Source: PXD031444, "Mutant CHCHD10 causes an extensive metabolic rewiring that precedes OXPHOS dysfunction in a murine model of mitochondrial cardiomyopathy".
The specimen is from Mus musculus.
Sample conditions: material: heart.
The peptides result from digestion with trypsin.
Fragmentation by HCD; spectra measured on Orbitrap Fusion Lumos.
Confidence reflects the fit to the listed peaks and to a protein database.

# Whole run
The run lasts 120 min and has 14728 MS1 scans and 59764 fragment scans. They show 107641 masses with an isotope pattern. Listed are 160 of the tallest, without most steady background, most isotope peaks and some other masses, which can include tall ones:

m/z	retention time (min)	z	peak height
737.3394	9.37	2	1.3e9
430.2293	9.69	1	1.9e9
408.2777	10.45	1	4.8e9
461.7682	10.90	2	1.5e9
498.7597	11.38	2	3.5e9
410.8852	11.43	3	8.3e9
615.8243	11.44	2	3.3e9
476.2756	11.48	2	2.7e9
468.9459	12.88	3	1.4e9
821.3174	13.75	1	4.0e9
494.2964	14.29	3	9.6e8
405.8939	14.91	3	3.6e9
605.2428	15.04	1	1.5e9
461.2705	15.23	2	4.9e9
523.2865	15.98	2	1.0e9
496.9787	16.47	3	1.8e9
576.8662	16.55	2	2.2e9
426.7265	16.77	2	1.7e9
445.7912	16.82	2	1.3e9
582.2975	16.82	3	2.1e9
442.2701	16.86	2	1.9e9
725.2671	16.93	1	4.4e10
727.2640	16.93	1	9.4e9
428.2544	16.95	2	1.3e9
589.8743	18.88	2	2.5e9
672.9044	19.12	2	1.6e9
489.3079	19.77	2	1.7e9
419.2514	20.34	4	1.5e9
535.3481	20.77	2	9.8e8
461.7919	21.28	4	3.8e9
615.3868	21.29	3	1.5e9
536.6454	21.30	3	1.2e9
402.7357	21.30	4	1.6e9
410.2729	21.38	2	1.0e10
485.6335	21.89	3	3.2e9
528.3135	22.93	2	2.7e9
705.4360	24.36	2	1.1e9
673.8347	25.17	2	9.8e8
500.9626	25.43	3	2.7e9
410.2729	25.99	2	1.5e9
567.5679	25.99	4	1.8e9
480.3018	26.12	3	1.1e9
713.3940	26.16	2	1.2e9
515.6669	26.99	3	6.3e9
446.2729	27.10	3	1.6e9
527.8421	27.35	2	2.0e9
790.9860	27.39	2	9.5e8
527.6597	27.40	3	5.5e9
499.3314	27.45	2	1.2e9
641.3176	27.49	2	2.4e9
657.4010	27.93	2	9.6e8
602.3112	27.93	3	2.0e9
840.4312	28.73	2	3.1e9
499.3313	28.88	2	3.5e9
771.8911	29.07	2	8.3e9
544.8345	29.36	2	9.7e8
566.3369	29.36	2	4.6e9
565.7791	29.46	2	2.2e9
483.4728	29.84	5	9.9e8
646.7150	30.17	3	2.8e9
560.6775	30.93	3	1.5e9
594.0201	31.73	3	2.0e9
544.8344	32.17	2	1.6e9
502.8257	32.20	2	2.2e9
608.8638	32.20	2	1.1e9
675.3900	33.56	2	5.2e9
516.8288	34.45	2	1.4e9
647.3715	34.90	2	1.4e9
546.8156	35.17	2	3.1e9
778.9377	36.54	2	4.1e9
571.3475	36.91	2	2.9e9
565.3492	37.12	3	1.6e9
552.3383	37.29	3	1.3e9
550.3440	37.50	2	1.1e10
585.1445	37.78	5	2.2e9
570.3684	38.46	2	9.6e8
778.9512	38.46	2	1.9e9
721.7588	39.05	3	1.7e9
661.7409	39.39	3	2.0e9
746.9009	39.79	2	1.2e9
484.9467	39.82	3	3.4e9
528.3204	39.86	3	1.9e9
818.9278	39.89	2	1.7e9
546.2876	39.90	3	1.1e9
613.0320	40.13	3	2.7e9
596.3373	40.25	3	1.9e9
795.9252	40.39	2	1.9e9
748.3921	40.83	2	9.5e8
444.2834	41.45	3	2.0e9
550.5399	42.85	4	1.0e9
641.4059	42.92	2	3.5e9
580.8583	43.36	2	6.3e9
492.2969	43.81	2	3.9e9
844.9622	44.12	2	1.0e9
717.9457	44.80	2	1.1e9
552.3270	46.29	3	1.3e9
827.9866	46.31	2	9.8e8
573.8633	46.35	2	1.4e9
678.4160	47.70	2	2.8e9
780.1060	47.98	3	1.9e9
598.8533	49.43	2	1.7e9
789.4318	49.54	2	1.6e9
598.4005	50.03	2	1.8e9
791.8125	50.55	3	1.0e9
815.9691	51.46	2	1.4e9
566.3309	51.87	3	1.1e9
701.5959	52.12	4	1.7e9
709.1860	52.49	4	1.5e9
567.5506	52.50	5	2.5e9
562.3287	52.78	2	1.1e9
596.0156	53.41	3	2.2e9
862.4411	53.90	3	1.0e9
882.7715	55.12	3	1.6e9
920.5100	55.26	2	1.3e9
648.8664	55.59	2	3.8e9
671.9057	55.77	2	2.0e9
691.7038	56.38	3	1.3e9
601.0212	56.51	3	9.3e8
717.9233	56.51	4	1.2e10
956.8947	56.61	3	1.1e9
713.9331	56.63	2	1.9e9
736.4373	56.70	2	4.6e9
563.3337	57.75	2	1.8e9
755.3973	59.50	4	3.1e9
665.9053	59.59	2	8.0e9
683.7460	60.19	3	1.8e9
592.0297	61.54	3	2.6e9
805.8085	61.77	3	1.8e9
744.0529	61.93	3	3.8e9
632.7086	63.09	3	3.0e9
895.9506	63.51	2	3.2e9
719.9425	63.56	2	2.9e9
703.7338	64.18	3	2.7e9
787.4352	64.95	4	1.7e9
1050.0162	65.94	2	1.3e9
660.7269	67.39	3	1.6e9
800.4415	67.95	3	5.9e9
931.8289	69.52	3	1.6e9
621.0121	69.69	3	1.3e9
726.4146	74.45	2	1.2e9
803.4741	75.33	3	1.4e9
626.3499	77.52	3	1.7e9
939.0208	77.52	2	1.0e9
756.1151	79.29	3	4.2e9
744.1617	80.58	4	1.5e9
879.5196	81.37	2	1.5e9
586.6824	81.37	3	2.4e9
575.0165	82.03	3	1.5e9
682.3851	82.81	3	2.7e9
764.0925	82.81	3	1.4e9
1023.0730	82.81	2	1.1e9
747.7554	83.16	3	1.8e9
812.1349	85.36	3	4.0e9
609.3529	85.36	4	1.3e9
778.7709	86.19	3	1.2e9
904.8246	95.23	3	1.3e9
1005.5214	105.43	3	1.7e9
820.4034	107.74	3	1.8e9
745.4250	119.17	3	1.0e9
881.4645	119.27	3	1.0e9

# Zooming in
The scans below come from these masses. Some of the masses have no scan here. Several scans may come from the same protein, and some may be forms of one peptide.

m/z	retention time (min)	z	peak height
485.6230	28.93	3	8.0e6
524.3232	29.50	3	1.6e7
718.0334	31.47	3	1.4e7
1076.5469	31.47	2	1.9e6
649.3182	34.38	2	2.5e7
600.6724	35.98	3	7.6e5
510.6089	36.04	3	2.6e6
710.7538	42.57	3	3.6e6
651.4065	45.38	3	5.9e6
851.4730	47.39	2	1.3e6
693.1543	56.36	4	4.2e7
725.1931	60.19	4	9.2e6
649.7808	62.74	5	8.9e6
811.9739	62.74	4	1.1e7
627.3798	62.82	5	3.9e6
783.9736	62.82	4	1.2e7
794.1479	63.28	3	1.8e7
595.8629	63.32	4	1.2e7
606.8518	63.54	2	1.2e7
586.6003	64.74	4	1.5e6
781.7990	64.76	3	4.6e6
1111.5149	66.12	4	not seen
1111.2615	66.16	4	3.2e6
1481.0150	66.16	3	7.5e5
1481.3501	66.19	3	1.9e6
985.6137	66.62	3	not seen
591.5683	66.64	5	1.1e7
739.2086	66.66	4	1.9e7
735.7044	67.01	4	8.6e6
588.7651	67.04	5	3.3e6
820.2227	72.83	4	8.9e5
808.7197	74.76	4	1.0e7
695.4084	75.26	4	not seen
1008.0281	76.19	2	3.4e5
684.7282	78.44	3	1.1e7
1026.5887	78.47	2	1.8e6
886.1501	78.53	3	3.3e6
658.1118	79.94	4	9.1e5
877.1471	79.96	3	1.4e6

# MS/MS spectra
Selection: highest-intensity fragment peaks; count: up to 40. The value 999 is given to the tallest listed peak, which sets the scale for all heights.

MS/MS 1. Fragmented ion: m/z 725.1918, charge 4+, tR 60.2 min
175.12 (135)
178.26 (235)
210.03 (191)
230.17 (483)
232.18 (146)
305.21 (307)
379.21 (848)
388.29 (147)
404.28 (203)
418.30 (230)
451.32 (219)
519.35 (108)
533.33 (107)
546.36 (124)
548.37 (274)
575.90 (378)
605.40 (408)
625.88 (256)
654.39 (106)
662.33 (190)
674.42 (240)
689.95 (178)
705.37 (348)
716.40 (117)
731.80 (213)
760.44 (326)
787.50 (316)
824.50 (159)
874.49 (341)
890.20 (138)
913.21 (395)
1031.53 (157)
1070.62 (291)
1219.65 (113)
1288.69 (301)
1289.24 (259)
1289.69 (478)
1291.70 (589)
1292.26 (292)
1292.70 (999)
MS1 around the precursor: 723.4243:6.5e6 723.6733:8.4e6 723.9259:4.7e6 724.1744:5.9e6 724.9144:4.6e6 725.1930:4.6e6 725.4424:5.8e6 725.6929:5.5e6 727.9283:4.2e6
Ranked matches: {"[+304.2071]-VEGDLK[+304.2071]GPDIDIK[+304.2071]GPK[+304.2071]": "very high"}
Ions assigned:
whole tag	305.21
b1+	404.28
y1+	451.32
y4++	519.35
b2+	533.33
y2+	548.37
y5++	575.90
y3+	605.40
b6++	625.88
b7++	654.39
y7++	689.95
b4+	705.37
y12+++	731.80
b9++	760.44
y10++	824.50
b11++	874.49

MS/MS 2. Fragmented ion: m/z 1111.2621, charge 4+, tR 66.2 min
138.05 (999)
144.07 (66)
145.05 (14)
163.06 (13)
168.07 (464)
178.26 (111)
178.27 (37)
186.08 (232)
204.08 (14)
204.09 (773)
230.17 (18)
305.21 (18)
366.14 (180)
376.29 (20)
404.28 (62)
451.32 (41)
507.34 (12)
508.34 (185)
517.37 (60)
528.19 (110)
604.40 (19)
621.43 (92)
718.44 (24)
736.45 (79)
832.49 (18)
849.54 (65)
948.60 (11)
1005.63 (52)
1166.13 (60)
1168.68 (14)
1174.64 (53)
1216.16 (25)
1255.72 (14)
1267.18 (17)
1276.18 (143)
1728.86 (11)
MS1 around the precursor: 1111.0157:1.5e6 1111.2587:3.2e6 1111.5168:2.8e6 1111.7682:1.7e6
Ranked matches: {"[+304.2071]-VISNNC[+57.0215]TSYGVLDIGK[+304.2071], glycosylated (about 2093 Da of glycan, composition uncertain), taking the precursor as the M+1 isotope peak": "high"}
Ions assigned:
ox HexNAc fragment	138.05
ox HexNAc fragment	144.07
ox HexNAc-2H2O	168.07
ox HexNAc-H2O	186.08
ox HexNAc	204.09
whole tag	305.21
ox HexHexNAc	366.14
a1+	376.29
b1+	404.28
y1+	451.32
y2+	508.34
b2+	517.37
ox Hex2HexNAc	528.19
b3+	604.40
y3+	621.43
b4+	718.44
y4+	736.45
b5+	832.49
y5+	849.54
y6+	948.60
y7+	1005.63
y8+	1168.68
Y0++	1174.64
y9+	1255.72
Y1++	1276.18

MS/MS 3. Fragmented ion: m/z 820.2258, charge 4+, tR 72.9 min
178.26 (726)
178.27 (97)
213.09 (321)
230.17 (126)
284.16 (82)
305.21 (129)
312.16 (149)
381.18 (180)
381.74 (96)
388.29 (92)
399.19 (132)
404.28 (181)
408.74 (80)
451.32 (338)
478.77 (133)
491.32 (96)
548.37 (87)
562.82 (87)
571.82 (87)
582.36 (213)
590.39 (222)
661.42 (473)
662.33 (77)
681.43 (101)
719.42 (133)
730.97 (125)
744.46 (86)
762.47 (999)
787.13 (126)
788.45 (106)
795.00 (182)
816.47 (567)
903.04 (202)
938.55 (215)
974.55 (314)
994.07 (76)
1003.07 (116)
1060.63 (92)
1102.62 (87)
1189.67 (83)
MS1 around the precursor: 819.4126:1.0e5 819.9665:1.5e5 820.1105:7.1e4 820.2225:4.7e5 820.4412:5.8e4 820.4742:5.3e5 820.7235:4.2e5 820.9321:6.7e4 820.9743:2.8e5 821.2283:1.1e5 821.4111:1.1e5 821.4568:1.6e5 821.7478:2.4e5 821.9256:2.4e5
Ranked matches: {"[+304.2071]-VSVATPDVSLEASEGAVK[+304.2071]LPHMK[+304.2071]": "very high"}
Ions assigned:
PD internal	213.09
whole tag	305.21
PDV internal	312.16
PDVS internal	399.19
b1+	404.28
y4++	408.74
y1+	451.32
b2+	491.32
y2+	582.36
b3+	590.39
b4+	661.42
y6++	681.43
y3+	719.42
y7++	730.97
b5-H2O+	744.46
b5+	762.47
y9++	795.00
y4+	816.47
y11++	903.04
y12++	938.55
b7+	974.55
y13-H2O++	994.07
y13++	1003.07

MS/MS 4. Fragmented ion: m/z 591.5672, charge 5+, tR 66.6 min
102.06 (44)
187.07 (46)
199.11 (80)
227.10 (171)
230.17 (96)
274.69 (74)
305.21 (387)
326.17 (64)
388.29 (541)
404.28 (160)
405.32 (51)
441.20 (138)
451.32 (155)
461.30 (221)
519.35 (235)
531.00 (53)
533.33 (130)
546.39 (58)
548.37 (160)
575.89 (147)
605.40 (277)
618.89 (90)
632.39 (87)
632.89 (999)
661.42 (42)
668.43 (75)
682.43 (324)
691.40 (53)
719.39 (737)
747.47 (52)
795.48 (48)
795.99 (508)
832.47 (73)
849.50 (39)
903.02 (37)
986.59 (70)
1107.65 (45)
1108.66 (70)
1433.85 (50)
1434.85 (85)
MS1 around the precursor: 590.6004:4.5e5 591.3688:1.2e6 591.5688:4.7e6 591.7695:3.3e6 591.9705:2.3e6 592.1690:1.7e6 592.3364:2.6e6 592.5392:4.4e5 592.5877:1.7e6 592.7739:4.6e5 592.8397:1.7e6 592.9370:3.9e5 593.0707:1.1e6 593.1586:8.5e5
Ranked matches: {"[+304.2071]-VEGEIK[+304.2071]VPEVDIK[+304.2071]GPK[+304.2071]": "very high"}
Ions assigned:
imm E	102.06
EG internal	187.07
PE-CO internal	199.11
PE internal	227.10
y2++	274.69
whole tag	305.21
VPE internal	326.17
b1+	404.28
PEVD internal	441.20
y1+	451.32
y4++	519.35
y9+++	531.00
b2+	533.33
IK[+304.2071] internal	546.39
y2+	548.37
y5++	575.89
y3+	605.40
b6++	632.89
DIK[+304.2071] internal	661.42
b7++	682.43
a4+	691.40
b4+	719.39
y8++	747.47
b9++	795.48
y9++	795.99
b5+	832.47
PEVDIK[+304.2071] internal	986.59

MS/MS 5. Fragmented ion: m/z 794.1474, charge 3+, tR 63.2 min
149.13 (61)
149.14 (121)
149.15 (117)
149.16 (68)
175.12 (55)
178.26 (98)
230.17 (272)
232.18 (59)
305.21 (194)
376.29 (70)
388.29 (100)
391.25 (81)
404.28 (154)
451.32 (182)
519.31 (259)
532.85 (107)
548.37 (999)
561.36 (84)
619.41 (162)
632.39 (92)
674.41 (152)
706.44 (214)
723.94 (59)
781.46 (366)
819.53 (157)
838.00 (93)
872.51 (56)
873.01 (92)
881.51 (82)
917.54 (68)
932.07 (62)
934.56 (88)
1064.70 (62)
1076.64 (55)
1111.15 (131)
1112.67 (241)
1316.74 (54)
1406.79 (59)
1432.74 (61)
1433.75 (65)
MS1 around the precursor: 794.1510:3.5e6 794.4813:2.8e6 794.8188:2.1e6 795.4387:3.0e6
Ranked matches: {"[+304.2071]-VDLK[+304.2071]GPEVDISAPK[+304.2071]": "very high"}
Ions assigned:
whole tag	305.21
a1+	376.29
b1+	404.28
y1+	451.32
b2+	519.31
b4++	532.85
y2+	548.37
b5++	561.36
y3+	619.41
b3+	632.39
b7++	674.41
y4+	706.44
b8++	723.94
b9++	781.46
y5+	819.53
b10++	838.00
b11-H2O++	872.51
b11-NH3++	873.01
b11++	881.51
y6+	934.56
b4+	1064.70
y10+	1316.74

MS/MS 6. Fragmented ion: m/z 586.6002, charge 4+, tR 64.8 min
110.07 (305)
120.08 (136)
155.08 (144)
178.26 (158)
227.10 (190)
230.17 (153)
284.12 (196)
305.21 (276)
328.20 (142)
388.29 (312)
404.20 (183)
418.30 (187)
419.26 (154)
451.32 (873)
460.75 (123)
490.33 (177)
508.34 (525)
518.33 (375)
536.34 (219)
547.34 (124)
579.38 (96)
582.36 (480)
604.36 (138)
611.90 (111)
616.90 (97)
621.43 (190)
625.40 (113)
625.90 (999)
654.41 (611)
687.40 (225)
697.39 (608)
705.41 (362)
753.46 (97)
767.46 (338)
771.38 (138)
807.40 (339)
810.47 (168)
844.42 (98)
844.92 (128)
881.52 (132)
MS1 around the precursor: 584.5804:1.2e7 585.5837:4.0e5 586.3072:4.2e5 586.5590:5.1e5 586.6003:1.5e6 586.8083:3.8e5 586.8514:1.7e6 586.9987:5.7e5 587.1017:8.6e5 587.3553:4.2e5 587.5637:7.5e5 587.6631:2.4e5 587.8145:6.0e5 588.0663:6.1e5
Ranked matches: {"[+304.2071]-IEGTLK[+304.2071]GPEIDMK[+304.2071]": "very high"}
Ions assigned:
GP internal	155.08
PE internal	227.10
GPE internal	284.12
whole tag	305.21
b1+	418.30
y1+	451.32
K[+304.2071]G internal	490.33
b2+	547.34
y2+	582.36
b3+	604.36
b6-H2O++	616.90
b6++	625.90
b7++	654.41
b4-H2O+	687.40
y3+	697.39
b4+	705.41
b9++	767.46
y4+	810.47
b11++	881.52

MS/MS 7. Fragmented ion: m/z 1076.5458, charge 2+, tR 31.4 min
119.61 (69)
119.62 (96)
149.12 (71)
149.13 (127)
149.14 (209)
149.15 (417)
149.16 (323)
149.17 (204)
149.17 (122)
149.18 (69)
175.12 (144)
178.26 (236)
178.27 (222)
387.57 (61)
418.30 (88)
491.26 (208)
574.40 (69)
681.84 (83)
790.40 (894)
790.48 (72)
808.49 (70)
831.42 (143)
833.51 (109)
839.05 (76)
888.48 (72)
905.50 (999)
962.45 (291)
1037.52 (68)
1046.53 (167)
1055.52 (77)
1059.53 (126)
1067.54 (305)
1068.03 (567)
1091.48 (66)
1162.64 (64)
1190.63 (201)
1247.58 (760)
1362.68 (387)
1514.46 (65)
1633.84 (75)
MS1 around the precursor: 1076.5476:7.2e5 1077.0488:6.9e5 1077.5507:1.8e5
Ranked matches: {"[+304.2071]-LRSEDGVEGDLGETQSR": "very high"}
Ions assigned:
y1+	175.12
b1+	418.30
y4+	491.26
b2+	574.40
b10++	681.84
y7+	790.40
b4+	790.48
b13++	831.42
b5-NH3+	888.48
b5+	905.50
y9+	962.45
p-H2O++	1067.54
p-NH3++	1068.03
a8+	1162.64
b8+	1190.63
y12+	1247.58
b10+	1362.68

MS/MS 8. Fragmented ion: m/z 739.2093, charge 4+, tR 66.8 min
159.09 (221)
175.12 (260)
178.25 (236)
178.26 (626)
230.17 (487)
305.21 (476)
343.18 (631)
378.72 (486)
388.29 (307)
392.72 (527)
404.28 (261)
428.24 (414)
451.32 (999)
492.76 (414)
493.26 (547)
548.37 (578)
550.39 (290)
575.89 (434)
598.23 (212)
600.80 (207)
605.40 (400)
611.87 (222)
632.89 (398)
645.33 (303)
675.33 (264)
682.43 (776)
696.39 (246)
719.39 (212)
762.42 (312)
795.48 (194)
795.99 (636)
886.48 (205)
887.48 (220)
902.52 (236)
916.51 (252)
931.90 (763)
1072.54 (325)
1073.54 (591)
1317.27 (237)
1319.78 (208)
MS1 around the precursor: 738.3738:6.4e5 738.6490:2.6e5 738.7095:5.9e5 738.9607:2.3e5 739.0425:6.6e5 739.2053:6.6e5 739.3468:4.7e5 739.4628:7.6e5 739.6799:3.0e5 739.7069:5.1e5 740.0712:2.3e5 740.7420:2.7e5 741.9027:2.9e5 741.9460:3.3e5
Same neutral mass as scan 4, in a different charge state and at about the same time. Shared peaks include that scan's b6++, b7++, b9++, y1+, y2+, y3+, y5++ and y9++.
Ranked matches: {"[+304.2071]-VEGEIK[+304.2071]VPEVDIK[+304.2071]GPK[+304.2071]": "very high"}
Ions assigned:
whole tag	305.21
b1+	404.28
y1+	451.32
y2+	548.37
y5++	575.89
y3+	605.40
b6++	632.89
b7++	682.43
b4+	719.39
b9++	795.48
y9++	795.99
b11++	902.52

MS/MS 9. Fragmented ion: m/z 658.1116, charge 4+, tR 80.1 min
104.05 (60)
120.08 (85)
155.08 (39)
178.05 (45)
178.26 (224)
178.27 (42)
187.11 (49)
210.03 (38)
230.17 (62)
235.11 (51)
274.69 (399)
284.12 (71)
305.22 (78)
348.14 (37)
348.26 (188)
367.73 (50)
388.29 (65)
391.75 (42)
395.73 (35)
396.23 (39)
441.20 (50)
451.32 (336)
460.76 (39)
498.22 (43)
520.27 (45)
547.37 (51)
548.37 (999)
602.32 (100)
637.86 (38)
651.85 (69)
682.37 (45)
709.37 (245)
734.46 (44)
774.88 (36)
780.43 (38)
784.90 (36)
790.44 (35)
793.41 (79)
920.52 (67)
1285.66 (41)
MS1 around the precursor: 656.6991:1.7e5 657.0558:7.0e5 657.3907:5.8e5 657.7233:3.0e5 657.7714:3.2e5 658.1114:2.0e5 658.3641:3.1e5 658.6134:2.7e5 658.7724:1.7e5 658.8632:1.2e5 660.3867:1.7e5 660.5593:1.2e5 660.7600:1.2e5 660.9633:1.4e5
Ranked matches: {"FSMPGFK[+304.2071]GEGPEVDVSLPK[+304.2071]": "high"}
Ions assigned:
imm M	104.05
imm F	120.08
PG internal	155.08
VS internal	187.11
b2+	235.11
y2++	274.69
EGP internal	284.12
whole tag	305.22
b3-H2O+	348.14
PEVD internal	441.20
y1+	451.32
y2+	548.37
PGFK[+304.2071] internal	734.46
b12++	784.90
PGFK[+304.2071]GE internal	920.52
b9+	1285.66

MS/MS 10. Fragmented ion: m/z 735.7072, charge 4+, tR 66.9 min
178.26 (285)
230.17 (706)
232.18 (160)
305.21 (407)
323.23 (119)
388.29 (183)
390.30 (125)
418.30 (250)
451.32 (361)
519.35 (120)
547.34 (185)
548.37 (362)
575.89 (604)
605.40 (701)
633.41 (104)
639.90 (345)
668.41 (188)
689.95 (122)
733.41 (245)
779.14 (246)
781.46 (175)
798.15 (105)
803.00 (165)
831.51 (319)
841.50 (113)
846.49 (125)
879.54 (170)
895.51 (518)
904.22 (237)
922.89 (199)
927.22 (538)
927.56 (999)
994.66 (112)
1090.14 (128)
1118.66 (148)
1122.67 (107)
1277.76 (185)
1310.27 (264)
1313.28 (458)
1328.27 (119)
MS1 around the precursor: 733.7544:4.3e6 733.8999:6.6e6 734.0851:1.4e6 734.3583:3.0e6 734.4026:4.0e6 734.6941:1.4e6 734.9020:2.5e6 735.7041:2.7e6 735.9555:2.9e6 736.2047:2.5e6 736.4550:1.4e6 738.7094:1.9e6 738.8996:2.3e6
Ranked matches: {"[+304.2071]-IEGELK[+304.2071]GPELDLK[+304.2071]GPK[+304.2071]": "very high"}
Ions assigned:
whole tag	305.21
a1+	390.30
b1+	418.30
y1+	451.32
y4++	519.35
b2+	547.34
y2+	548.37
y5++	575.89
y3+	605.40
y6++	633.41
b6++	639.90
b7++	668.41
y7++	689.95
b4+	733.41
b13+++	779.14
b9++	781.46
b14+++	798.15
y9++	803.00
y10++	831.51
y15+++	841.50
b5+	846.49
b11++	895.51

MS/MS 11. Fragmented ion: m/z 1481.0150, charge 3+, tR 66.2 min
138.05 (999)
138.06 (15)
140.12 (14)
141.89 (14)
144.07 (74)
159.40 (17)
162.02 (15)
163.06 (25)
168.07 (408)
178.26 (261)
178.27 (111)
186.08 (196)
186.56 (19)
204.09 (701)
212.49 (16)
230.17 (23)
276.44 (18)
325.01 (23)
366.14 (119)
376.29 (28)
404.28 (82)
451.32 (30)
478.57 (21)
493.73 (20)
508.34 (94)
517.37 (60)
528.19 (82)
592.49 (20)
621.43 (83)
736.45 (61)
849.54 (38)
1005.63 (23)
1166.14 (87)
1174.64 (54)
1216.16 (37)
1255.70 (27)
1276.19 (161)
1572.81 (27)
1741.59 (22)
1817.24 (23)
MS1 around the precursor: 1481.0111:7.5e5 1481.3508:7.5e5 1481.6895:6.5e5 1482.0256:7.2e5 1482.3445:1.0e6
Ranked matches: {"[+304.2071]-VISNNC[+57.0215]TSYGVLDIGK[+304.2071] with an N-glycan of about 2093 Da, composition not settled": "high"}
Ions assigned:
ox HexNAc fragment	138.05
ox HexNAc fragment	144.07
ox HexNAc-2H2O	168.07
ox HexNAc-H2O	186.08
ox HexNAc	204.09
ox HexHexNAc	366.14
a1+	376.29
b1+	404.28
y1+	451.32
y2+	508.34
b2+	517.37
ox Hex2HexNAc	528.19
y3+	621.43
y4+	736.45
y5+	849.54
y7+	1005.63
Y0++	1174.64
Y1++	1276.19

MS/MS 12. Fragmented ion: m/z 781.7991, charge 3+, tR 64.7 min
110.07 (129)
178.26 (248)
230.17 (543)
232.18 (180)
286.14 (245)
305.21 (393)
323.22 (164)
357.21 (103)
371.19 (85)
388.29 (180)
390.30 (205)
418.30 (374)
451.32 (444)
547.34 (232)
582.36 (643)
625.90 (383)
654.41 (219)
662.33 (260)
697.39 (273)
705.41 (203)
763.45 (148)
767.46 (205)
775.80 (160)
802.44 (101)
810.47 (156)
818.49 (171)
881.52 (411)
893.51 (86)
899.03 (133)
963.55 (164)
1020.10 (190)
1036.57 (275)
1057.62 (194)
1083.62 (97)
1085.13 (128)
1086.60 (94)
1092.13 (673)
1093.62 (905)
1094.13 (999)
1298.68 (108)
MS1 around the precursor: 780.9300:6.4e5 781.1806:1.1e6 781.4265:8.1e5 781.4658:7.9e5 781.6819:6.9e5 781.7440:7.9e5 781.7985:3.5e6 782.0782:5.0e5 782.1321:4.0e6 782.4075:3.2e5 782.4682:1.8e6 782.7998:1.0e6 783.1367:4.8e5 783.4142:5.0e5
Same neutral mass as scan 6, in a different charge state and at about the same time. Shared peaks include scan 6's b6++, b7++, b9++, b11++, y1+, y2+, y3+ and y4+.
Ranked matches: {"[+304.2071]-IEGTLK[+304.2071]GPEIDMK[+304.2071]": "very high"}
Ions assigned:
whole tag	305.21
a1+	390.30
b1+	418.30
y1+	451.32
b2+	547.34
y2+	582.36
b6++	625.90
b7++	654.41
y3+	697.39
b4+	705.41
y8++	763.45
b9++	767.46
p-H2O+++	775.80
y4+	810.47
b5+	818.49
b11++	881.52
y11++	899.03
y12++	963.55
y6+	1036.57

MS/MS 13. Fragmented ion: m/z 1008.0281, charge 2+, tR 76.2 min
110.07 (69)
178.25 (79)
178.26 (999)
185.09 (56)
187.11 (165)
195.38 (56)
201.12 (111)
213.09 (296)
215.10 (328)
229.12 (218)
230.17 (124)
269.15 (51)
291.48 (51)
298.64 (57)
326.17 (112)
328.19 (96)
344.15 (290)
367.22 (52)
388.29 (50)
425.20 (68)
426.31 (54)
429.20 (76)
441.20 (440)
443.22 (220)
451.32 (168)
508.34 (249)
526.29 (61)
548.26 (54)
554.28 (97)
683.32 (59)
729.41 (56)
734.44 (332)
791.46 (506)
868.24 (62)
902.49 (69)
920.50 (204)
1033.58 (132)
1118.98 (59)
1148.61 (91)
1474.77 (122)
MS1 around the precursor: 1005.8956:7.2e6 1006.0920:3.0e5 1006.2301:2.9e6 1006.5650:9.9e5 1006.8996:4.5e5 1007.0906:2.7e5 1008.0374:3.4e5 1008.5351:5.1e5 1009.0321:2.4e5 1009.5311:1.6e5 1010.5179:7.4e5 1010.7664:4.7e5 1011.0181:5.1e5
Ranked matches: {"VDIDVPDLDIEGPEGK[+304.2071]": "very high"}
Ions assigned:
PD-CO internal	185.09
a2+	187.11
DI-CO internal	201.12
PD internal	213.09
b2+	215.10
DI internal	229.12
PDL internal	326.17
b3+	328.19
DID internal	344.15
b4-H2O+	425.20
PDLD internal	441.20
b4+	443.22
y1+	451.32
y2+	508.34
PDLDI internal	554.28
PDLDIE internal	683.32
y4+	734.44
y5+	791.46
y6-H2O+	902.49
y6+	920.50
y7+	1033.58
y8+	1148.61

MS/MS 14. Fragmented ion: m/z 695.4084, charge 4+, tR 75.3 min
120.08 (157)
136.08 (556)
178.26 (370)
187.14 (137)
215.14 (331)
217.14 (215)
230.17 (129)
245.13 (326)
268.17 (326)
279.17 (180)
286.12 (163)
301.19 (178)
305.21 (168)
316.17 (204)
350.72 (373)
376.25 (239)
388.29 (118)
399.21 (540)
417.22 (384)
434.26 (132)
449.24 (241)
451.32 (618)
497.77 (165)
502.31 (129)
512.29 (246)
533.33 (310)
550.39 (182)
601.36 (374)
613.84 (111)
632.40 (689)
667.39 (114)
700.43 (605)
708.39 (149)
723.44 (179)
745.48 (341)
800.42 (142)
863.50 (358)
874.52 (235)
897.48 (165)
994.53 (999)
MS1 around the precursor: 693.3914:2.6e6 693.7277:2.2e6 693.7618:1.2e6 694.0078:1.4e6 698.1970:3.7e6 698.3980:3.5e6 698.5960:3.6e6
Ranked matches: {"[+304.2071]-EVVLEEGTTAFK[+304.2071]NW[+15.9949]VK[+304.2071]": "low"}
Ions assigned:
imm F	120.08
whole tag	305.21
b1+	434.26
y1+	451.32
b2+	533.33
y2+	550.39
b3+	632.40
y6++	723.44
b4+	745.48
b5+	874.52

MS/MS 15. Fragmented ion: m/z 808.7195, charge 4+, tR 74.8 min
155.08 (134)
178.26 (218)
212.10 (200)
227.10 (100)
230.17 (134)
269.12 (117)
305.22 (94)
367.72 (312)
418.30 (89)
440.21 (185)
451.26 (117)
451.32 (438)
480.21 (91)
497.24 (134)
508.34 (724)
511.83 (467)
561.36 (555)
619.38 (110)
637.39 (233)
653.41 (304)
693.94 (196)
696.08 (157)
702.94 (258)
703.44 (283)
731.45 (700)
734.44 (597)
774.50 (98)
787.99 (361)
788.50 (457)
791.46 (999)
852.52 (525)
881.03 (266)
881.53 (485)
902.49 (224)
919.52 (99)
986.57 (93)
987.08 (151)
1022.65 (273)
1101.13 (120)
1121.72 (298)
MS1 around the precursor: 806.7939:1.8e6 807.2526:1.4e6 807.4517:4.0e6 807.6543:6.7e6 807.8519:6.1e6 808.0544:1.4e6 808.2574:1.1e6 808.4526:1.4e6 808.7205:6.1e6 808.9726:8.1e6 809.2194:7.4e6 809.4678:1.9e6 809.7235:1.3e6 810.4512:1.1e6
Ranked matches: {"[+304.2071]-IK[+304.2071]GDVPSVGLEGPNIDLQGPEGK[+304.2071]": "very high"}
Ions assigned:
GP internal	155.08
PN internal	212.10
PE internal	227.10
GPN internal	269.12
whole tag	305.22
y4++	367.72
b1+	418.30
PNID internal	440.21
y6-H2O++	451.26
y1+	451.32
y2+	508.34
b4++	511.83
b5++	561.36
y3-H2O+	619.38
y3+	637.39
b7++	653.41
b8-H2O++	693.94
b8++	702.94
b8++ M+1	703.44
b9++	731.45
y4+	734.44
b10++	787.99
b10++ M+1	788.50
y5+	791.46
b11++	852.52
b12++	881.03
b12++ M+1	881.53
y6-NH3+	902.49
y6+	919.52
b14++	986.57
b14++ M+1	987.08
b4+	1022.65
b5+	1121.72

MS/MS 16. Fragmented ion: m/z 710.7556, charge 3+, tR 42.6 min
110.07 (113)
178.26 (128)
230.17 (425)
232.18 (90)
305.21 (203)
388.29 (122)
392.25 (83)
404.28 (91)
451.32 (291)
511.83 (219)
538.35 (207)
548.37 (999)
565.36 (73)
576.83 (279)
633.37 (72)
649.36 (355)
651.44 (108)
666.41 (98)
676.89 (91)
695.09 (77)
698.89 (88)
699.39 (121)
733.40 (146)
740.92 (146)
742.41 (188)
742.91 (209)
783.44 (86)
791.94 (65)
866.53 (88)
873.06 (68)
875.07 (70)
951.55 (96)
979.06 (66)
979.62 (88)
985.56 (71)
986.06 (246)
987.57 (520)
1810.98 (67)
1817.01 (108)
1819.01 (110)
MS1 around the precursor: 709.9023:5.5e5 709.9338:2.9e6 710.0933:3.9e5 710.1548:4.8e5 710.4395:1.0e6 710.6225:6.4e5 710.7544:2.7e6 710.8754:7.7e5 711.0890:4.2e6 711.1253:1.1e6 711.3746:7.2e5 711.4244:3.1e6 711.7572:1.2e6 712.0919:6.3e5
Ranked matches: {"[+304.2071]-VK[+304.2071]ADC[+57.0215]DVSVPK[+304.2071]": "very high"}
Ions assigned:
whole tag	305.21
b1+	404.28
y1+	451.32
b4++	511.83
y2+	548.37
b6++	649.36
b7++	698.89
b7++ M+1	699.39
b8-H2O++	733.40
b8++	742.41
b8++ M+1	742.91
b9++	791.94

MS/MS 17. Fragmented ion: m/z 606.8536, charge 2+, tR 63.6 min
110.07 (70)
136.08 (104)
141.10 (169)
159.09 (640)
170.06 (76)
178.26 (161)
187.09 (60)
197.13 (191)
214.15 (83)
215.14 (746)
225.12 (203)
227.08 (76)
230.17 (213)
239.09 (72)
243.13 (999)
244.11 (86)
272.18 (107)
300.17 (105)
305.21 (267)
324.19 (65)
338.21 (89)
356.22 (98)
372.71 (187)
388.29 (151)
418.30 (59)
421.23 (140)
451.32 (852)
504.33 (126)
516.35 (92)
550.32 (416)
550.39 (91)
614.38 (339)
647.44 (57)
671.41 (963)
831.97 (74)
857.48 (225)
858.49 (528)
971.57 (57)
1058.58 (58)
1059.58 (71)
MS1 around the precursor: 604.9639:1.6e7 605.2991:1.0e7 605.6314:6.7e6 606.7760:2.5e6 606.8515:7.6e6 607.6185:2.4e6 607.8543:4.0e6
Ranked matches: {"ELLWGYK[+304.2071]": "very high"}
Ions assigned:
imm Y	136.08
imm W	159.09
a2+	215.14
b2-H2O+	225.12
b2+	243.13
WG internal	244.11
LW-CO internal	272.18
LW internal	300.17
whole tag	305.21
b3-H2O+	338.21
b3+	356.22
y1+	451.32
y2+	614.38
y3+	671.41
y4+	857.48

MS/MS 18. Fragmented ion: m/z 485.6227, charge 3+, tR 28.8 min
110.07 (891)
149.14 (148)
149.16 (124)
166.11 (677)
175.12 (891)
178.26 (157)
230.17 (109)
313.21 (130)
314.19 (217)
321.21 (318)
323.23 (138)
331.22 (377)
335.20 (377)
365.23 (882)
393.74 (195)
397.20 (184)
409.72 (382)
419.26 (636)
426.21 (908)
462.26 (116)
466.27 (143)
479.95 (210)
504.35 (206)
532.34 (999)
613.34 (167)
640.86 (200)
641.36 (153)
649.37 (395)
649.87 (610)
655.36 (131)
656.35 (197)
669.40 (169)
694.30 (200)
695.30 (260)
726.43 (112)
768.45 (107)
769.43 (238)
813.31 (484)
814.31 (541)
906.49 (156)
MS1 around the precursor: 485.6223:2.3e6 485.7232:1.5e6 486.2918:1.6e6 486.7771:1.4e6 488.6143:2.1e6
Ranked matches: {"[+304.2071]-NIHLNLDRR": "very high"}
Ions assigned:
imm H	110.07
y2++	166.11
y1+	175.12
y2-H2O+	313.21
y2-NH3+	314.19
y2+	331.22
b3++	335.20
y6++	393.74
b1+	419.26
y7++	462.26
p-NH3+++	479.95
a2+	504.35
b2+	532.34
y5-H2O+	655.36
y5-NH3+	656.35
b3+	669.40
y6-H2O+	768.45
y6-NH3+	769.43
y7-NH3+	906.49

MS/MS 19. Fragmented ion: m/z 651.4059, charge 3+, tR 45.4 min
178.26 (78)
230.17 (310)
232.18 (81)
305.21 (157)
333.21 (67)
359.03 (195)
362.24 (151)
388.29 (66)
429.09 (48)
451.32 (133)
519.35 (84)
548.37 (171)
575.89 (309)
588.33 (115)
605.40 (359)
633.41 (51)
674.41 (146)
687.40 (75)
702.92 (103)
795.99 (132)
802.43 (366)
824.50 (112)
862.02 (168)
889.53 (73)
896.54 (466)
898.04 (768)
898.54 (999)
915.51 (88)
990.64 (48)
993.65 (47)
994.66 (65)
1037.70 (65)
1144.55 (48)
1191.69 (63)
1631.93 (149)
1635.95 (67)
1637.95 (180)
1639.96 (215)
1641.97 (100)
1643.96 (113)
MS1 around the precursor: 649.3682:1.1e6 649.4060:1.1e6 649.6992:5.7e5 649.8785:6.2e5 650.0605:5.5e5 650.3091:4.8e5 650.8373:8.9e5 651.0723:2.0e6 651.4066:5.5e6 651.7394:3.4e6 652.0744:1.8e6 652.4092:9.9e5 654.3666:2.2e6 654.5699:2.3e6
Ranked matches: {"[+304.2071]-GPEVDIK[+304.2071]GPK[+304.2071]": "very high"}
Ions assigned:
whole tag	305.21
b1+	362.24
y1+	451.32
y4++	519.35
y2+	548.37
y5++	575.89
b3+	588.33
y3+	605.40
y6++	633.41
b7++	674.41
b4+	687.40
b8++	702.92
y9++	795.99
b5+	802.43
b6+	915.51
y4+	1037.70

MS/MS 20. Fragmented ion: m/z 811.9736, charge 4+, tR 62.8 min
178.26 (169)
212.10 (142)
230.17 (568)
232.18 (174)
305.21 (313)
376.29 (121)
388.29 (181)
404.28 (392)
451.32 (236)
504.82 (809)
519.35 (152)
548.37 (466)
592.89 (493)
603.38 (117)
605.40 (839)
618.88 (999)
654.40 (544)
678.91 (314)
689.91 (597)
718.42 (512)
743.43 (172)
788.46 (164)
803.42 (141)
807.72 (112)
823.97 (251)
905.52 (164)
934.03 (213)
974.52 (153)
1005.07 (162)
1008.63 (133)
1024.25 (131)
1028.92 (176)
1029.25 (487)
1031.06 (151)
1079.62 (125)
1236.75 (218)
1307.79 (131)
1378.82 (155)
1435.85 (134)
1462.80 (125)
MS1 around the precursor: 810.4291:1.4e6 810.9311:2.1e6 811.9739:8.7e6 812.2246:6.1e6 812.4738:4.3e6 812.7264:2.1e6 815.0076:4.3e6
Ranked matches: {"[+304.2071]-VK[+304.2071]GDLDAAGPNLEGDFK[+304.2071]GPK[+304.2071]": "very high"}
Ions assigned:
PN internal	212.10
whole tag	305.21
a1+	376.29
b1+	404.28
y1+	451.32
b4++	504.82
y4++	519.35
y2+	548.37
y5++	592.89
y3+	605.40
b6++	618.88
b7++	654.40
y7++	678.91
b8++	689.91
b9++	718.42
y8++	743.43
p-NH3++++	807.72
b11++	823.97
y11++	905.52
y12++	934.03
y14++	1005.07
b4+	1008.63
b15++	1031.06
b6+	1236.75
b7+	1307.79
b8+	1378.82
b9+	1435.85

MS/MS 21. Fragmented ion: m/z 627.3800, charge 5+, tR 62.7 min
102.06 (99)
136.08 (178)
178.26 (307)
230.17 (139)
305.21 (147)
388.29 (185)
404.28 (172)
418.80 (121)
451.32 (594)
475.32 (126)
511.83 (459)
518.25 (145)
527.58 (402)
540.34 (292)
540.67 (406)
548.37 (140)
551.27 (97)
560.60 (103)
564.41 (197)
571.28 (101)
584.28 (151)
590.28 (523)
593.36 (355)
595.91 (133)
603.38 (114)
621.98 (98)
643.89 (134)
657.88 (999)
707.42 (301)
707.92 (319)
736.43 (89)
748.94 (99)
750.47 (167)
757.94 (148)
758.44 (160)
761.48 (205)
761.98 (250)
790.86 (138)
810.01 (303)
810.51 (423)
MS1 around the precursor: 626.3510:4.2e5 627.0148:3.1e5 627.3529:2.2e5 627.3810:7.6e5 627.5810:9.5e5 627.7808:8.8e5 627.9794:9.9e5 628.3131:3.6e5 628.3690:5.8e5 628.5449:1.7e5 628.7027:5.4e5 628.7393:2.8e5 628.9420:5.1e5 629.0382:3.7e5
Ranked matches: {"[+304.2071]-VK[+304.2071]GEYEVTPPK[+304.2071]LEGELK[+304.2071]": "very high"}
Ions assigned:
imm E	102.06
imm Y	136.08
whole tag	305.21
b1+	404.28
b2++	418.80
y1+	451.32
b4++	511.83
y9+++	540.34
y9+++ M+1	540.67
y2+	564.41
b5++	593.36
b6++	657.88
b7++	707.42
b7++ M+1	707.92
b8-H2O++	748.94
y4+	750.47
b8++	757.94
b8++ M+1	758.44
y8++	761.48
y8++ M+1	761.98
y9++	810.01
y9++ M+1	810.51

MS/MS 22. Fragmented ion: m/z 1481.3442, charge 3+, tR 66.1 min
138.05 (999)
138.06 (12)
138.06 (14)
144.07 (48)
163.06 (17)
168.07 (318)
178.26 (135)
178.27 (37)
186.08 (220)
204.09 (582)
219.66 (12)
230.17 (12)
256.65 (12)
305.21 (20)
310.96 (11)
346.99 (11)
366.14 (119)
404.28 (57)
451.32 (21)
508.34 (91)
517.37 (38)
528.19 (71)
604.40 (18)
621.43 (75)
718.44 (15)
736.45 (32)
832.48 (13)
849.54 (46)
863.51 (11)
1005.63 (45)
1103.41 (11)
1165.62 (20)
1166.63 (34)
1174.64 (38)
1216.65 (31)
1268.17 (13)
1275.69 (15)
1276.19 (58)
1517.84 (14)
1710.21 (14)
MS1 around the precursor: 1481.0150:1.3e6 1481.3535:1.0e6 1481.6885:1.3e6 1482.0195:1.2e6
Ranked matches: {"[+304.2071]-VISNNC[+57.0215]TSYGVLDIGK[+304.2071] carrying about 2093 Da of N-glycan of unsettled composition, taking the precursor as the M+1 isotope peak": "high"}
Ions assigned:
ox HexNAc fragment	138.05
ox HexNAc fragment	144.07
ox HexNAc-2H2O	168.07
ox HexNAc-H2O	186.08
ox HexNAc	204.09
whole tag	305.21
ox HexHexNAc	366.14
b1+	404.28
y1+	451.32
y2+	508.34
b2+	517.37
ox Hex2HexNAc	528.19
b3+	604.40
y3+	621.43
b4+	718.44
y4+	736.45
b5+	832.48
y5+	849.54
y7+	1005.63
Y0++	1174.64
Y1++	1276.19

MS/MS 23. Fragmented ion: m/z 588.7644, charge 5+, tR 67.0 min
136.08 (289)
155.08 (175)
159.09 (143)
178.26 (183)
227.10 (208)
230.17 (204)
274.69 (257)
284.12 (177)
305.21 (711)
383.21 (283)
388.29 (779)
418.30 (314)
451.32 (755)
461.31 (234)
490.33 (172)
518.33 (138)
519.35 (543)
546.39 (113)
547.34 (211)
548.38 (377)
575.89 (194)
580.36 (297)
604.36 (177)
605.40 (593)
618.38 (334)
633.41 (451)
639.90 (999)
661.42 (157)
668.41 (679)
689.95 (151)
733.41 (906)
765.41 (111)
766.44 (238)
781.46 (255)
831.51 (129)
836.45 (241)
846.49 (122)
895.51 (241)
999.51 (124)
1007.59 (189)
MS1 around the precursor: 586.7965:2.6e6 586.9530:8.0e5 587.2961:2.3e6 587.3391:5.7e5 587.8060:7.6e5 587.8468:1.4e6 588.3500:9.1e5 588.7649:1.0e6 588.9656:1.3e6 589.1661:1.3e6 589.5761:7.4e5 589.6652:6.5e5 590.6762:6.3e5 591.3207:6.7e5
Same neutral mass as scan 10, at another charge and at about the same time. The peaks in common include scan 10's y1+, y2+, y3+, y4++, y5++, y6++, y7++ and y10++.
Ranked matches: {"[+304.2071]-IEGELK[+304.2071]GPELDLK[+304.2071]GPK[+304.2071]": "very high"}
Ions assigned:
GP internal	155.08
PE internal	227.10
y2++	274.69
GPE internal	284.12
whole tag	305.21
b1+	418.30
y1+	451.32
K[+304.2071]G internal	490.33
y4++	519.35
LK[+304.2071] internal	546.39
b2+	547.34
y2+	548.38
y5++	575.89
b3+	604.36
y3+	605.40
y6++	633.41
b6++	639.90
DLK[+304.2071] internal	661.42
b7++	668.41
y7++	689.95
b4+	733.41
b9++	781.46
y10++	831.51
b5+	846.49
b11++	895.51

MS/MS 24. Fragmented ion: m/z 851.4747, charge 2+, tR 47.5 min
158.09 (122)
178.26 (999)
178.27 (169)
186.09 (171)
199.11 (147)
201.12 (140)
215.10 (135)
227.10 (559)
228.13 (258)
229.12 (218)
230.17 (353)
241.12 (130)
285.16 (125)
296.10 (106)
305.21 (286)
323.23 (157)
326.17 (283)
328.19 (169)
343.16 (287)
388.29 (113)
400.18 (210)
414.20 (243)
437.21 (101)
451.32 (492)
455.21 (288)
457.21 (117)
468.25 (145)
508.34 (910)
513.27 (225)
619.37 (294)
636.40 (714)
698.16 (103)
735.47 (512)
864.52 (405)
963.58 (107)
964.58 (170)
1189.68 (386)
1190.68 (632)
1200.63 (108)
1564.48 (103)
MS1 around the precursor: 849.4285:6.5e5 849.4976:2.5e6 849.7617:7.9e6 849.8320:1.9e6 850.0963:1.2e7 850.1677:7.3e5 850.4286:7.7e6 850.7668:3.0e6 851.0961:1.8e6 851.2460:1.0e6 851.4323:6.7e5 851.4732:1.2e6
Ranked matches: {"VDINAPEVEVQGK[+304.2071]": "very high"}
Ions assigned:
b2+	215.10
VQG internal	285.16
whole tag	305.21
PEV internal	326.17
b3+	328.19
DIN internal	343.16
DINA internal	414.20
y1+	451.32
PEVE internal	455.21
y2+	508.34
b5+	513.27
y3-NH3+	619.37
y3+	636.40
y4+	735.47
y5+	864.52
y6+	963.58
y8+	1189.68

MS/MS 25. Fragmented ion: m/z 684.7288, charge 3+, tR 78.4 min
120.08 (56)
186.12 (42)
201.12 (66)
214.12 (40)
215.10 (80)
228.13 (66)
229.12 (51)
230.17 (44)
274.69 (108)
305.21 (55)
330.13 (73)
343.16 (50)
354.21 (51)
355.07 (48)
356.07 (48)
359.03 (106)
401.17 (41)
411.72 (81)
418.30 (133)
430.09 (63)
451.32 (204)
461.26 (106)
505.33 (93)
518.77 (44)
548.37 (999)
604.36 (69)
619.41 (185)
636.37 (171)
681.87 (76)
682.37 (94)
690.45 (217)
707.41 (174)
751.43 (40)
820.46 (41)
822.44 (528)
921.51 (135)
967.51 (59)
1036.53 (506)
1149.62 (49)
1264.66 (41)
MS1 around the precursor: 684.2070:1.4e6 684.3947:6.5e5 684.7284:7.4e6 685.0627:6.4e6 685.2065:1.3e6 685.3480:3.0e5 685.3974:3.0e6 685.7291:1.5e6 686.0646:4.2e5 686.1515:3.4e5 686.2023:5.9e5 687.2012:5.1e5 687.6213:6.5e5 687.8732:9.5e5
Ranked matches: {"[+304.2071]-ISMADVDLNVAAPK[+304.2071]": "very high"}
Ions assigned:
NV-CO internal	186.12
DL-CO internal	201.12
NV internal	214.12
DV internal	215.10
LN internal	228.13
DL internal	229.12
y2++	274.69
whole tag	305.21
DVD internal	330.13
DLN internal	343.16
ADVD internal	401.17
b1+	418.30
y1+	451.32
b2+	505.33
y2+	548.37
y3+	619.41
b3+	636.37
y4+	690.45
b4+	707.41
b5+	822.44
b6+	921.51
b7+	1036.53
b8+	1149.62

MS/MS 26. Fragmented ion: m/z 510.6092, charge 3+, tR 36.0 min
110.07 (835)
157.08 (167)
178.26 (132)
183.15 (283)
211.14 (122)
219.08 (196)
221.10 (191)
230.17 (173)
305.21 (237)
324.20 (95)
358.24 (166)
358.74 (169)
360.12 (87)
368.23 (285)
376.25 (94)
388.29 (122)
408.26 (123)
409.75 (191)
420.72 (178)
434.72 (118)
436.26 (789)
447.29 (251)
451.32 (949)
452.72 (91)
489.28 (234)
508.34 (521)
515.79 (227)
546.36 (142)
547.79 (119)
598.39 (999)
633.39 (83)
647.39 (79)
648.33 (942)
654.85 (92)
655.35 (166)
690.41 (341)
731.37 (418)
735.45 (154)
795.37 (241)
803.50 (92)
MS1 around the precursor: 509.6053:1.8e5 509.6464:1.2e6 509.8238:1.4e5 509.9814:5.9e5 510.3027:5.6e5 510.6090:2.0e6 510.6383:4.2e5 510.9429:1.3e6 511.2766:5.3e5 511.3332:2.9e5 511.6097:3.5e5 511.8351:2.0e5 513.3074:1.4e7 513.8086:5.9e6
Ranked matches: {"[+304.2071]-MPDM[+15.9949]HFK[+304.2071]": "very high"}
Ions assigned:
imm H	110.07
whole tag	305.21
PDM[+15.9949] internal	360.12
y3++	368.23
a1+	408.26
b1+	436.26
y1+	451.32
p-CH4SO+++	489.28
y6-CH4SO++	515.79
y6++	547.79
y2+	598.39
b3+	648.33
b4-CH4SO+	731.37
y3+	735.45
b4+	795.37

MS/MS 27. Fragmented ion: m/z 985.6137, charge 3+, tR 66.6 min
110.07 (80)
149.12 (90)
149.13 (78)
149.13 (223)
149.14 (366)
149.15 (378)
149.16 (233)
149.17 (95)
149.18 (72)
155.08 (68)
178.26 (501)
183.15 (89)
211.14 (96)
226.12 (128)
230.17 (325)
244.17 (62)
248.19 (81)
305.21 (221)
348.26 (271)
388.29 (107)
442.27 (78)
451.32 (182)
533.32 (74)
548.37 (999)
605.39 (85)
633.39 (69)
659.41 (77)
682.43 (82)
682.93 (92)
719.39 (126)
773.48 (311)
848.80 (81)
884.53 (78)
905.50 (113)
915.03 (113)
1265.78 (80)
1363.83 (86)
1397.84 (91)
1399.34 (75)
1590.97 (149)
Ranked matches: {"[+304.2071]-VEGEIK[+304.2071]VPEVDIK[+304.2071]GPK[+304.2071] selected as M+1": "high"}
Ions assigned:
whole tag	305.21
y1+	451.32
b2+	533.32
y2+	548.37
y3+	605.39
b7++	682.43
b7++ M+1	682.93
b4+	719.39
y9+	1590.97

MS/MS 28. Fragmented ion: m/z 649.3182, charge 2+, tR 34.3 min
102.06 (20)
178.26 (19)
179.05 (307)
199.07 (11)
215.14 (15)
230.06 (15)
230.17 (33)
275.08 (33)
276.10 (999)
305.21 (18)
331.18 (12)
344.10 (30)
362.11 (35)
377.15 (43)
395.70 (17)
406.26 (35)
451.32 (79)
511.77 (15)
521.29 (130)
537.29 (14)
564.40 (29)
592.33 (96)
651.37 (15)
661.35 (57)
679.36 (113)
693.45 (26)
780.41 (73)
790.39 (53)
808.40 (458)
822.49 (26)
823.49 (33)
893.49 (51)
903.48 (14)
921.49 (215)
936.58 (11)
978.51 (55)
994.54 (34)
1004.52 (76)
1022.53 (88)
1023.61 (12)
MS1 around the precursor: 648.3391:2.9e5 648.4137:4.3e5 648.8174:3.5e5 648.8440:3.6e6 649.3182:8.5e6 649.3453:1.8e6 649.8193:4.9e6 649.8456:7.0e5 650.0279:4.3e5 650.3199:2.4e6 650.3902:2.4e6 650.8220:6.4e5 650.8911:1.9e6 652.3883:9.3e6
Ranked matches: {"[+304.2071]-TDASELTPC[+57.0215]": "very high"}
Ions assigned:
imm E	102.06
y1+	179.05
LT internal	215.14
y2+	276.10
whole tag	305.21
y3+	377.15
b1+	406.26
b2+	521.29
b3+	592.33
a4+	651.37
b4-H2O+	661.35
b4+	679.36
a5+	780.41
b5-H2O+	790.39
b5+	808.40
a6+	893.49
b6-H2O+	903.48
b6+	921.49
a7+	994.54
b7-H2O+	1004.52
b7+	1022.53

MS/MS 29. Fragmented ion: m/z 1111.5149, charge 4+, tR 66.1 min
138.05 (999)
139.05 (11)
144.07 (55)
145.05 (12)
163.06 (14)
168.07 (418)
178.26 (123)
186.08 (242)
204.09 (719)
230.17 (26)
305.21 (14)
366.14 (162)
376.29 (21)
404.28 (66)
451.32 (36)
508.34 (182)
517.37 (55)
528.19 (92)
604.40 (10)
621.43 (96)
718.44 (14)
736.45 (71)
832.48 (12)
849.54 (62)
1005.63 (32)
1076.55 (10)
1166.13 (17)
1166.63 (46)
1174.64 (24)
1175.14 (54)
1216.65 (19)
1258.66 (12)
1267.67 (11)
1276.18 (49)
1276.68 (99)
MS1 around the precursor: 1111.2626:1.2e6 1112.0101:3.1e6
Ranked matches: {"[+304.2071]-VISNNC[+57.0215]TSYGVLDIGK[+304.2071], glycosylated (about 2093 Da of glycan, composition uncertain), taking the precursor as the M+2 isotope peak": "high"}
Ions assigned:
ox HexNAc fragment	138.05
ox HexNAc fragment	144.07
ox HexNAc-2H2O	168.07
ox HexNAc-H2O	186.08
ox HexNAc	204.09
whole tag	305.21
ox HexHexNAc	366.14
a1+	376.29
b1+	404.28
y1+	451.32
y2+	508.34
b2+	517.37
ox Hex2HexNAc	528.19
b3+	604.40
y3+	621.43
b4+	718.44
y4+	736.45
b5+	832.48
y5+	849.54
y7+	1005.63
Y0++	1174.64
Y0++ M+1	1175.14
Y1++	1276.18
Y1++ M+1	1276.68

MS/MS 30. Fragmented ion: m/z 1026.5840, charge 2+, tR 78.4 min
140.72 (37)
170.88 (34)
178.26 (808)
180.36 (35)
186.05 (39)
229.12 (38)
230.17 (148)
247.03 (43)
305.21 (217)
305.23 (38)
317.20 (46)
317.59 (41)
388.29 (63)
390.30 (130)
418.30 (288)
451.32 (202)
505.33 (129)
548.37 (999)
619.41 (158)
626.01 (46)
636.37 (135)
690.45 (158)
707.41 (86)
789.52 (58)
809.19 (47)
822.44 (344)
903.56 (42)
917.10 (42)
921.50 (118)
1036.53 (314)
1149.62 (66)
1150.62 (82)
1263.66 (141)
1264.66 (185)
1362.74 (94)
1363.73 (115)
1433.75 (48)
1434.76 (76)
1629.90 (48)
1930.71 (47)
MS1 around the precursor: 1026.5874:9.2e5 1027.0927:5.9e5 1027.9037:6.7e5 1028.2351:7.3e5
Same neutral mass as scan 25, in a different charge state and at about the same time. Recurring here: that scan's b5+, b6+, b7+, b8+, y1+, y2+, y3+ and y4+.
Ranked matches: {"[+304.2071]-ISMADVDLNVAAPK[+304.2071]": "very high"}
Ions assigned:
DL internal	229.12
whole tag	305.21
a1+	390.30
b1+	418.30
y1+	451.32
b2+	505.33
y2+	548.37
y3+	619.41
b3+	636.37
y4+	690.45
b4+	707.41
y5+	789.52
b5+	822.44
y6+	903.56
b6+	921.50
b7+	1036.53
b8+	1149.62
b8+ M+1	1150.62
b9+	1263.66
b9+ M+1	1264.66
b11+	1433.75
b11+ M+1	1434.76

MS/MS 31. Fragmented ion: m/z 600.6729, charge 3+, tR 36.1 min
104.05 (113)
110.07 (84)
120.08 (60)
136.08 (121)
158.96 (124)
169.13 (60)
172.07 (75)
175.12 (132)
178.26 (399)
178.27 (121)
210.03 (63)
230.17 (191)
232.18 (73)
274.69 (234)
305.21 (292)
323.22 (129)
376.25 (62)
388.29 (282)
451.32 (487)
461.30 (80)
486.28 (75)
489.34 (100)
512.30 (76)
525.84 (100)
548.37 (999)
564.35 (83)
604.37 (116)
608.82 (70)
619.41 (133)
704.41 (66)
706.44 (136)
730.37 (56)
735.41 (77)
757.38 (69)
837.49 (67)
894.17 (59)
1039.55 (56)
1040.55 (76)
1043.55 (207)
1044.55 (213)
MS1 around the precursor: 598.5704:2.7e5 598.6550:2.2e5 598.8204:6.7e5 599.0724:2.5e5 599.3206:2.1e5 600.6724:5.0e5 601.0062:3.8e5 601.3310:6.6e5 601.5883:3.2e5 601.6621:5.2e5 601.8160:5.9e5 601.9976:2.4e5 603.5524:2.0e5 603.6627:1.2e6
Ranked matches: {"MK[+304.2071]GNLDMSAPK[+304.2071]": "very high"}
Ions assigned:
imm M	104.05
y2++	274.69
whole tag	305.21
y1+	451.32
y2+	548.37
b2+	564.35
K[+304.2071]GN internal	604.37
y3+	619.41
y4+	706.44
b4+	735.41
y5+	837.49

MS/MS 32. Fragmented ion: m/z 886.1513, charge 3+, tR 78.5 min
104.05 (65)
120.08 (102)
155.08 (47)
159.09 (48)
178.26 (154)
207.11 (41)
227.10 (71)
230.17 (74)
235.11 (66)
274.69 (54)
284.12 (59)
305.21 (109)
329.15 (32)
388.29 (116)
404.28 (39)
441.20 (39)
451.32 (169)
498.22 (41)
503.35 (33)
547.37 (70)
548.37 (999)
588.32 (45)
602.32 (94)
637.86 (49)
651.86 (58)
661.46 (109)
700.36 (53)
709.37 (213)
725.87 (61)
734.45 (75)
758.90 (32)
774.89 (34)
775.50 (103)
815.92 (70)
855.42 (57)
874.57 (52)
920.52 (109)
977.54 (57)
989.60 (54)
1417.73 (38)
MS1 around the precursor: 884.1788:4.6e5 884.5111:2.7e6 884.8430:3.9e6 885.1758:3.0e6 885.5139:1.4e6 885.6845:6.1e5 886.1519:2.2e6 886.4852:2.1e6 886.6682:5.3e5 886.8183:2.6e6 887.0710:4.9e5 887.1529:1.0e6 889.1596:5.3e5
Ranked matches: {"FSMPGFK[+304.2071]GEGPEVDVNLPK[+304.2071]": "high"}
Ions assigned:
imm M	104.05
imm F	120.08
PG internal	155.08
a2+	207.11
PE internal	227.10
b2+	235.11
y2++	274.69
EGP internal	284.12
whole tag	305.21
DVN internal	329.15
PEVD internal	441.20
y1+	451.32
y2+	548.37
y3+	661.46
PGFK[+304.2071] internal	734.45
y4+	775.50
y5+	874.57
PGFK[+304.2071]GE internal	920.52
y6+	989.60

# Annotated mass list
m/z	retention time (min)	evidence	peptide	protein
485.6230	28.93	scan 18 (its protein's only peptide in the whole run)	[+304.2071]-NIHLNLDRR	Rbm8a (rests on one peptide)
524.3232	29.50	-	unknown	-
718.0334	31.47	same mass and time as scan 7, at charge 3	[+304.2071]-LRSEDGVEGDLGETQSR	Ahnak
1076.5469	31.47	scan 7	[+304.2071]-LRSEDGVEGDLGETQSR	Ahnak
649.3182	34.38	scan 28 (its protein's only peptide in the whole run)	[+304.2071]-TDASELTPC[+57.0215]	Apoh (rests on one peptide)
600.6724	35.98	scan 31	MK[+304.2071]GNLDMSAPK[+304.2071]	Ahnak
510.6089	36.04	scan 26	[+304.2071]-MPDM[+15.9949]HFK[+304.2071]	Ahnak
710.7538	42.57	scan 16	[+304.2071]-VK[+304.2071]ADC[+57.0215]DVSVPK[+304.2071]	Ahnak
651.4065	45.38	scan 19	[+304.2071]-GPEVDIK[+304.2071]GPK[+304.2071]	Ahnak
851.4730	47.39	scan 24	VDINAPEVEVQGK[+304.2071]	Ahnak
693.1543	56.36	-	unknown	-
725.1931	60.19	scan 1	[+304.2071]-VEGDLK[+304.2071]GPDIDIK[+304.2071]GPK[+304.2071]	Ahnak
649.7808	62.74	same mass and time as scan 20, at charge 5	[+304.2071]-VK[+304.2071]GDLDAAGPNLEGDFK[+304.2071]GPK[+304.2071]	Ahnak
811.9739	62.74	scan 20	[+304.2071]-VK[+304.2071]GDLDAAGPNLEGDFK[+304.2071]GPK[+304.2071]	Ahnak
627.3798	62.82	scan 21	[+304.2071]-VK[+304.2071]GEYEVTPPK[+304.2071]LEGELK[+304.2071]	Ahnak
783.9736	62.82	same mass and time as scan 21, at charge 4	[+304.2071]-VK[+304.2071]GEYEVTPPK[+304.2071]LEGELK[+304.2071]	Ahnak
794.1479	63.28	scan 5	[+304.2071]-VDLK[+304.2071]GPEVDISAPK[+304.2071]	Ahnak
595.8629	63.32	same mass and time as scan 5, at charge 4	[+304.2071]-VDLK[+304.2071]GPEVDISAPK[+304.2071]	Ahnak
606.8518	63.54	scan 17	ELLWGYK[+304.2071]	Cd36 (or a close relative)
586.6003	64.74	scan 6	[+304.2071]-IEGTLK[+304.2071]GPEIDMK[+304.2071]	Ahnak
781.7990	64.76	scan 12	[+304.2071]-IEGTLK[+304.2071]GPEIDMK[+304.2071]	Ahnak
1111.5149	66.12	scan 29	[+304.2071]-VISNNC[+57.0215]TSYGVLDIGK[+304.2071] with an N-glycan of about 2093 Da, composition not settled, taking the precursor as the M+2 isotope peak	Cd36
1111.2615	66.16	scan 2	[+304.2071]-VISNNC[+57.0215]TSYGVLDIGK[+304.2071], glycosylated (about 2093 Da of glycan, composition uncertain), taking the precursor as the M+1 isotope peak	Cd36
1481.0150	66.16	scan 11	[+304.2071]-VISNNC[+57.0215]TSYGVLDIGK[+304.2071] plus an N-glycan near 2093 Da; its composition is open	Cd36
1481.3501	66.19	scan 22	[+304.2071]-VISNNC[+57.0215]TSYGVLDIGK[+304.2071] carrying about 2093 Da of N-glycan of unsettled composition, taking the precursor as the M+1 isotope peak	Cd36
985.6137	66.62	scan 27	[+304.2071]-VEGEIK[+304.2071]VPEVDIK[+304.2071]GPK[+304.2071] selected as M+1	Ahnak
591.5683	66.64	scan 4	[+304.2071]-VEGEIK[+304.2071]VPEVDIK[+304.2071]GPK[+304.2071]	Ahnak
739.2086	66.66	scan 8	[+304.2071]-VEGEIK[+304.2071]VPEVDIK[+304.2071]GPK[+304.2071]	Ahnak
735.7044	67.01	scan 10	[+304.2071]-IEGELK[+304.2071]GPELDLK[+304.2071]GPK[+304.2071]	Ahnak
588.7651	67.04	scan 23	[+304.2071]-IEGELK[+304.2071]GPELDLK[+304.2071]GPK[+304.2071]	Ahnak
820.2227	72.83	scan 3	[+304.2071]-VSVATPDVSLEASEGAVK[+304.2071]LPHMK[+304.2071]	Ahnak
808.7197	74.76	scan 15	[+304.2071]-IK[+304.2071]GDVPSVGLEGPNIDLQGPEGK[+304.2071]	Ahnak
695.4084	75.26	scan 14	[+304.2071]-EVVLEEGTTAFK[+304.2071]NW[+15.9949]VK[+304.2071] (only a guess)	Cd36, if the peptide is right
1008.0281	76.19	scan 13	VDIDVPDLDIEGPEGK[+304.2071]	Ahnak
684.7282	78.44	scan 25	[+304.2071]-ISMADVDLNVAAPK[+304.2071]	Ahnak
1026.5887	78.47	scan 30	[+304.2071]-ISMADVDLNVAAPK[+304.2071]	Ahnak
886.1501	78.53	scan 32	FSMPGFK[+304.2071]GEGPEVDVNLPK[+304.2071]	Ahnak
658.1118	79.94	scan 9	FSMPGFK[+304.2071]GEGPEVDVSLPK[+304.2071]	Ahnak
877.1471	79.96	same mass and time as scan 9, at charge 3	FSMPGFK[+304.2071]GEGPEVDVSLPK[+304.2071]	Ahnak

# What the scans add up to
- Scans 1, 3, 4, 5, 6, 7, 8, 9, 10, 12, 13, 15, 16, 19, 20, 21, 23, 24, 25, 26, 27, 30, 31 and 32: 19 peptides of AHNAK nucleoprotein (Ahnak, E9Q616). These scans cover residues 134-150, 575-588, 712-728, 1080-1090, 1184-1190, 1343-1358, 1586-1596, 1860-1875, 2321-2336, 2468-2477, 2590-2605, 2886-2904, 3055-3068, 3113-3125, 3157-3176, 3338-3356, 4652-4664, 4988-5010 and 5165-5187 of its 5656 residues.
- Scans 2, 11, 17, 22 and 29: 2 peptides of Platelet glycoprotein 4 (Cd36, Q08857). These scans cover residues 177-183 and 317-332 of its 472 residues. 1 of the peptides could also come from a close relative. Scan 14 may belong here too.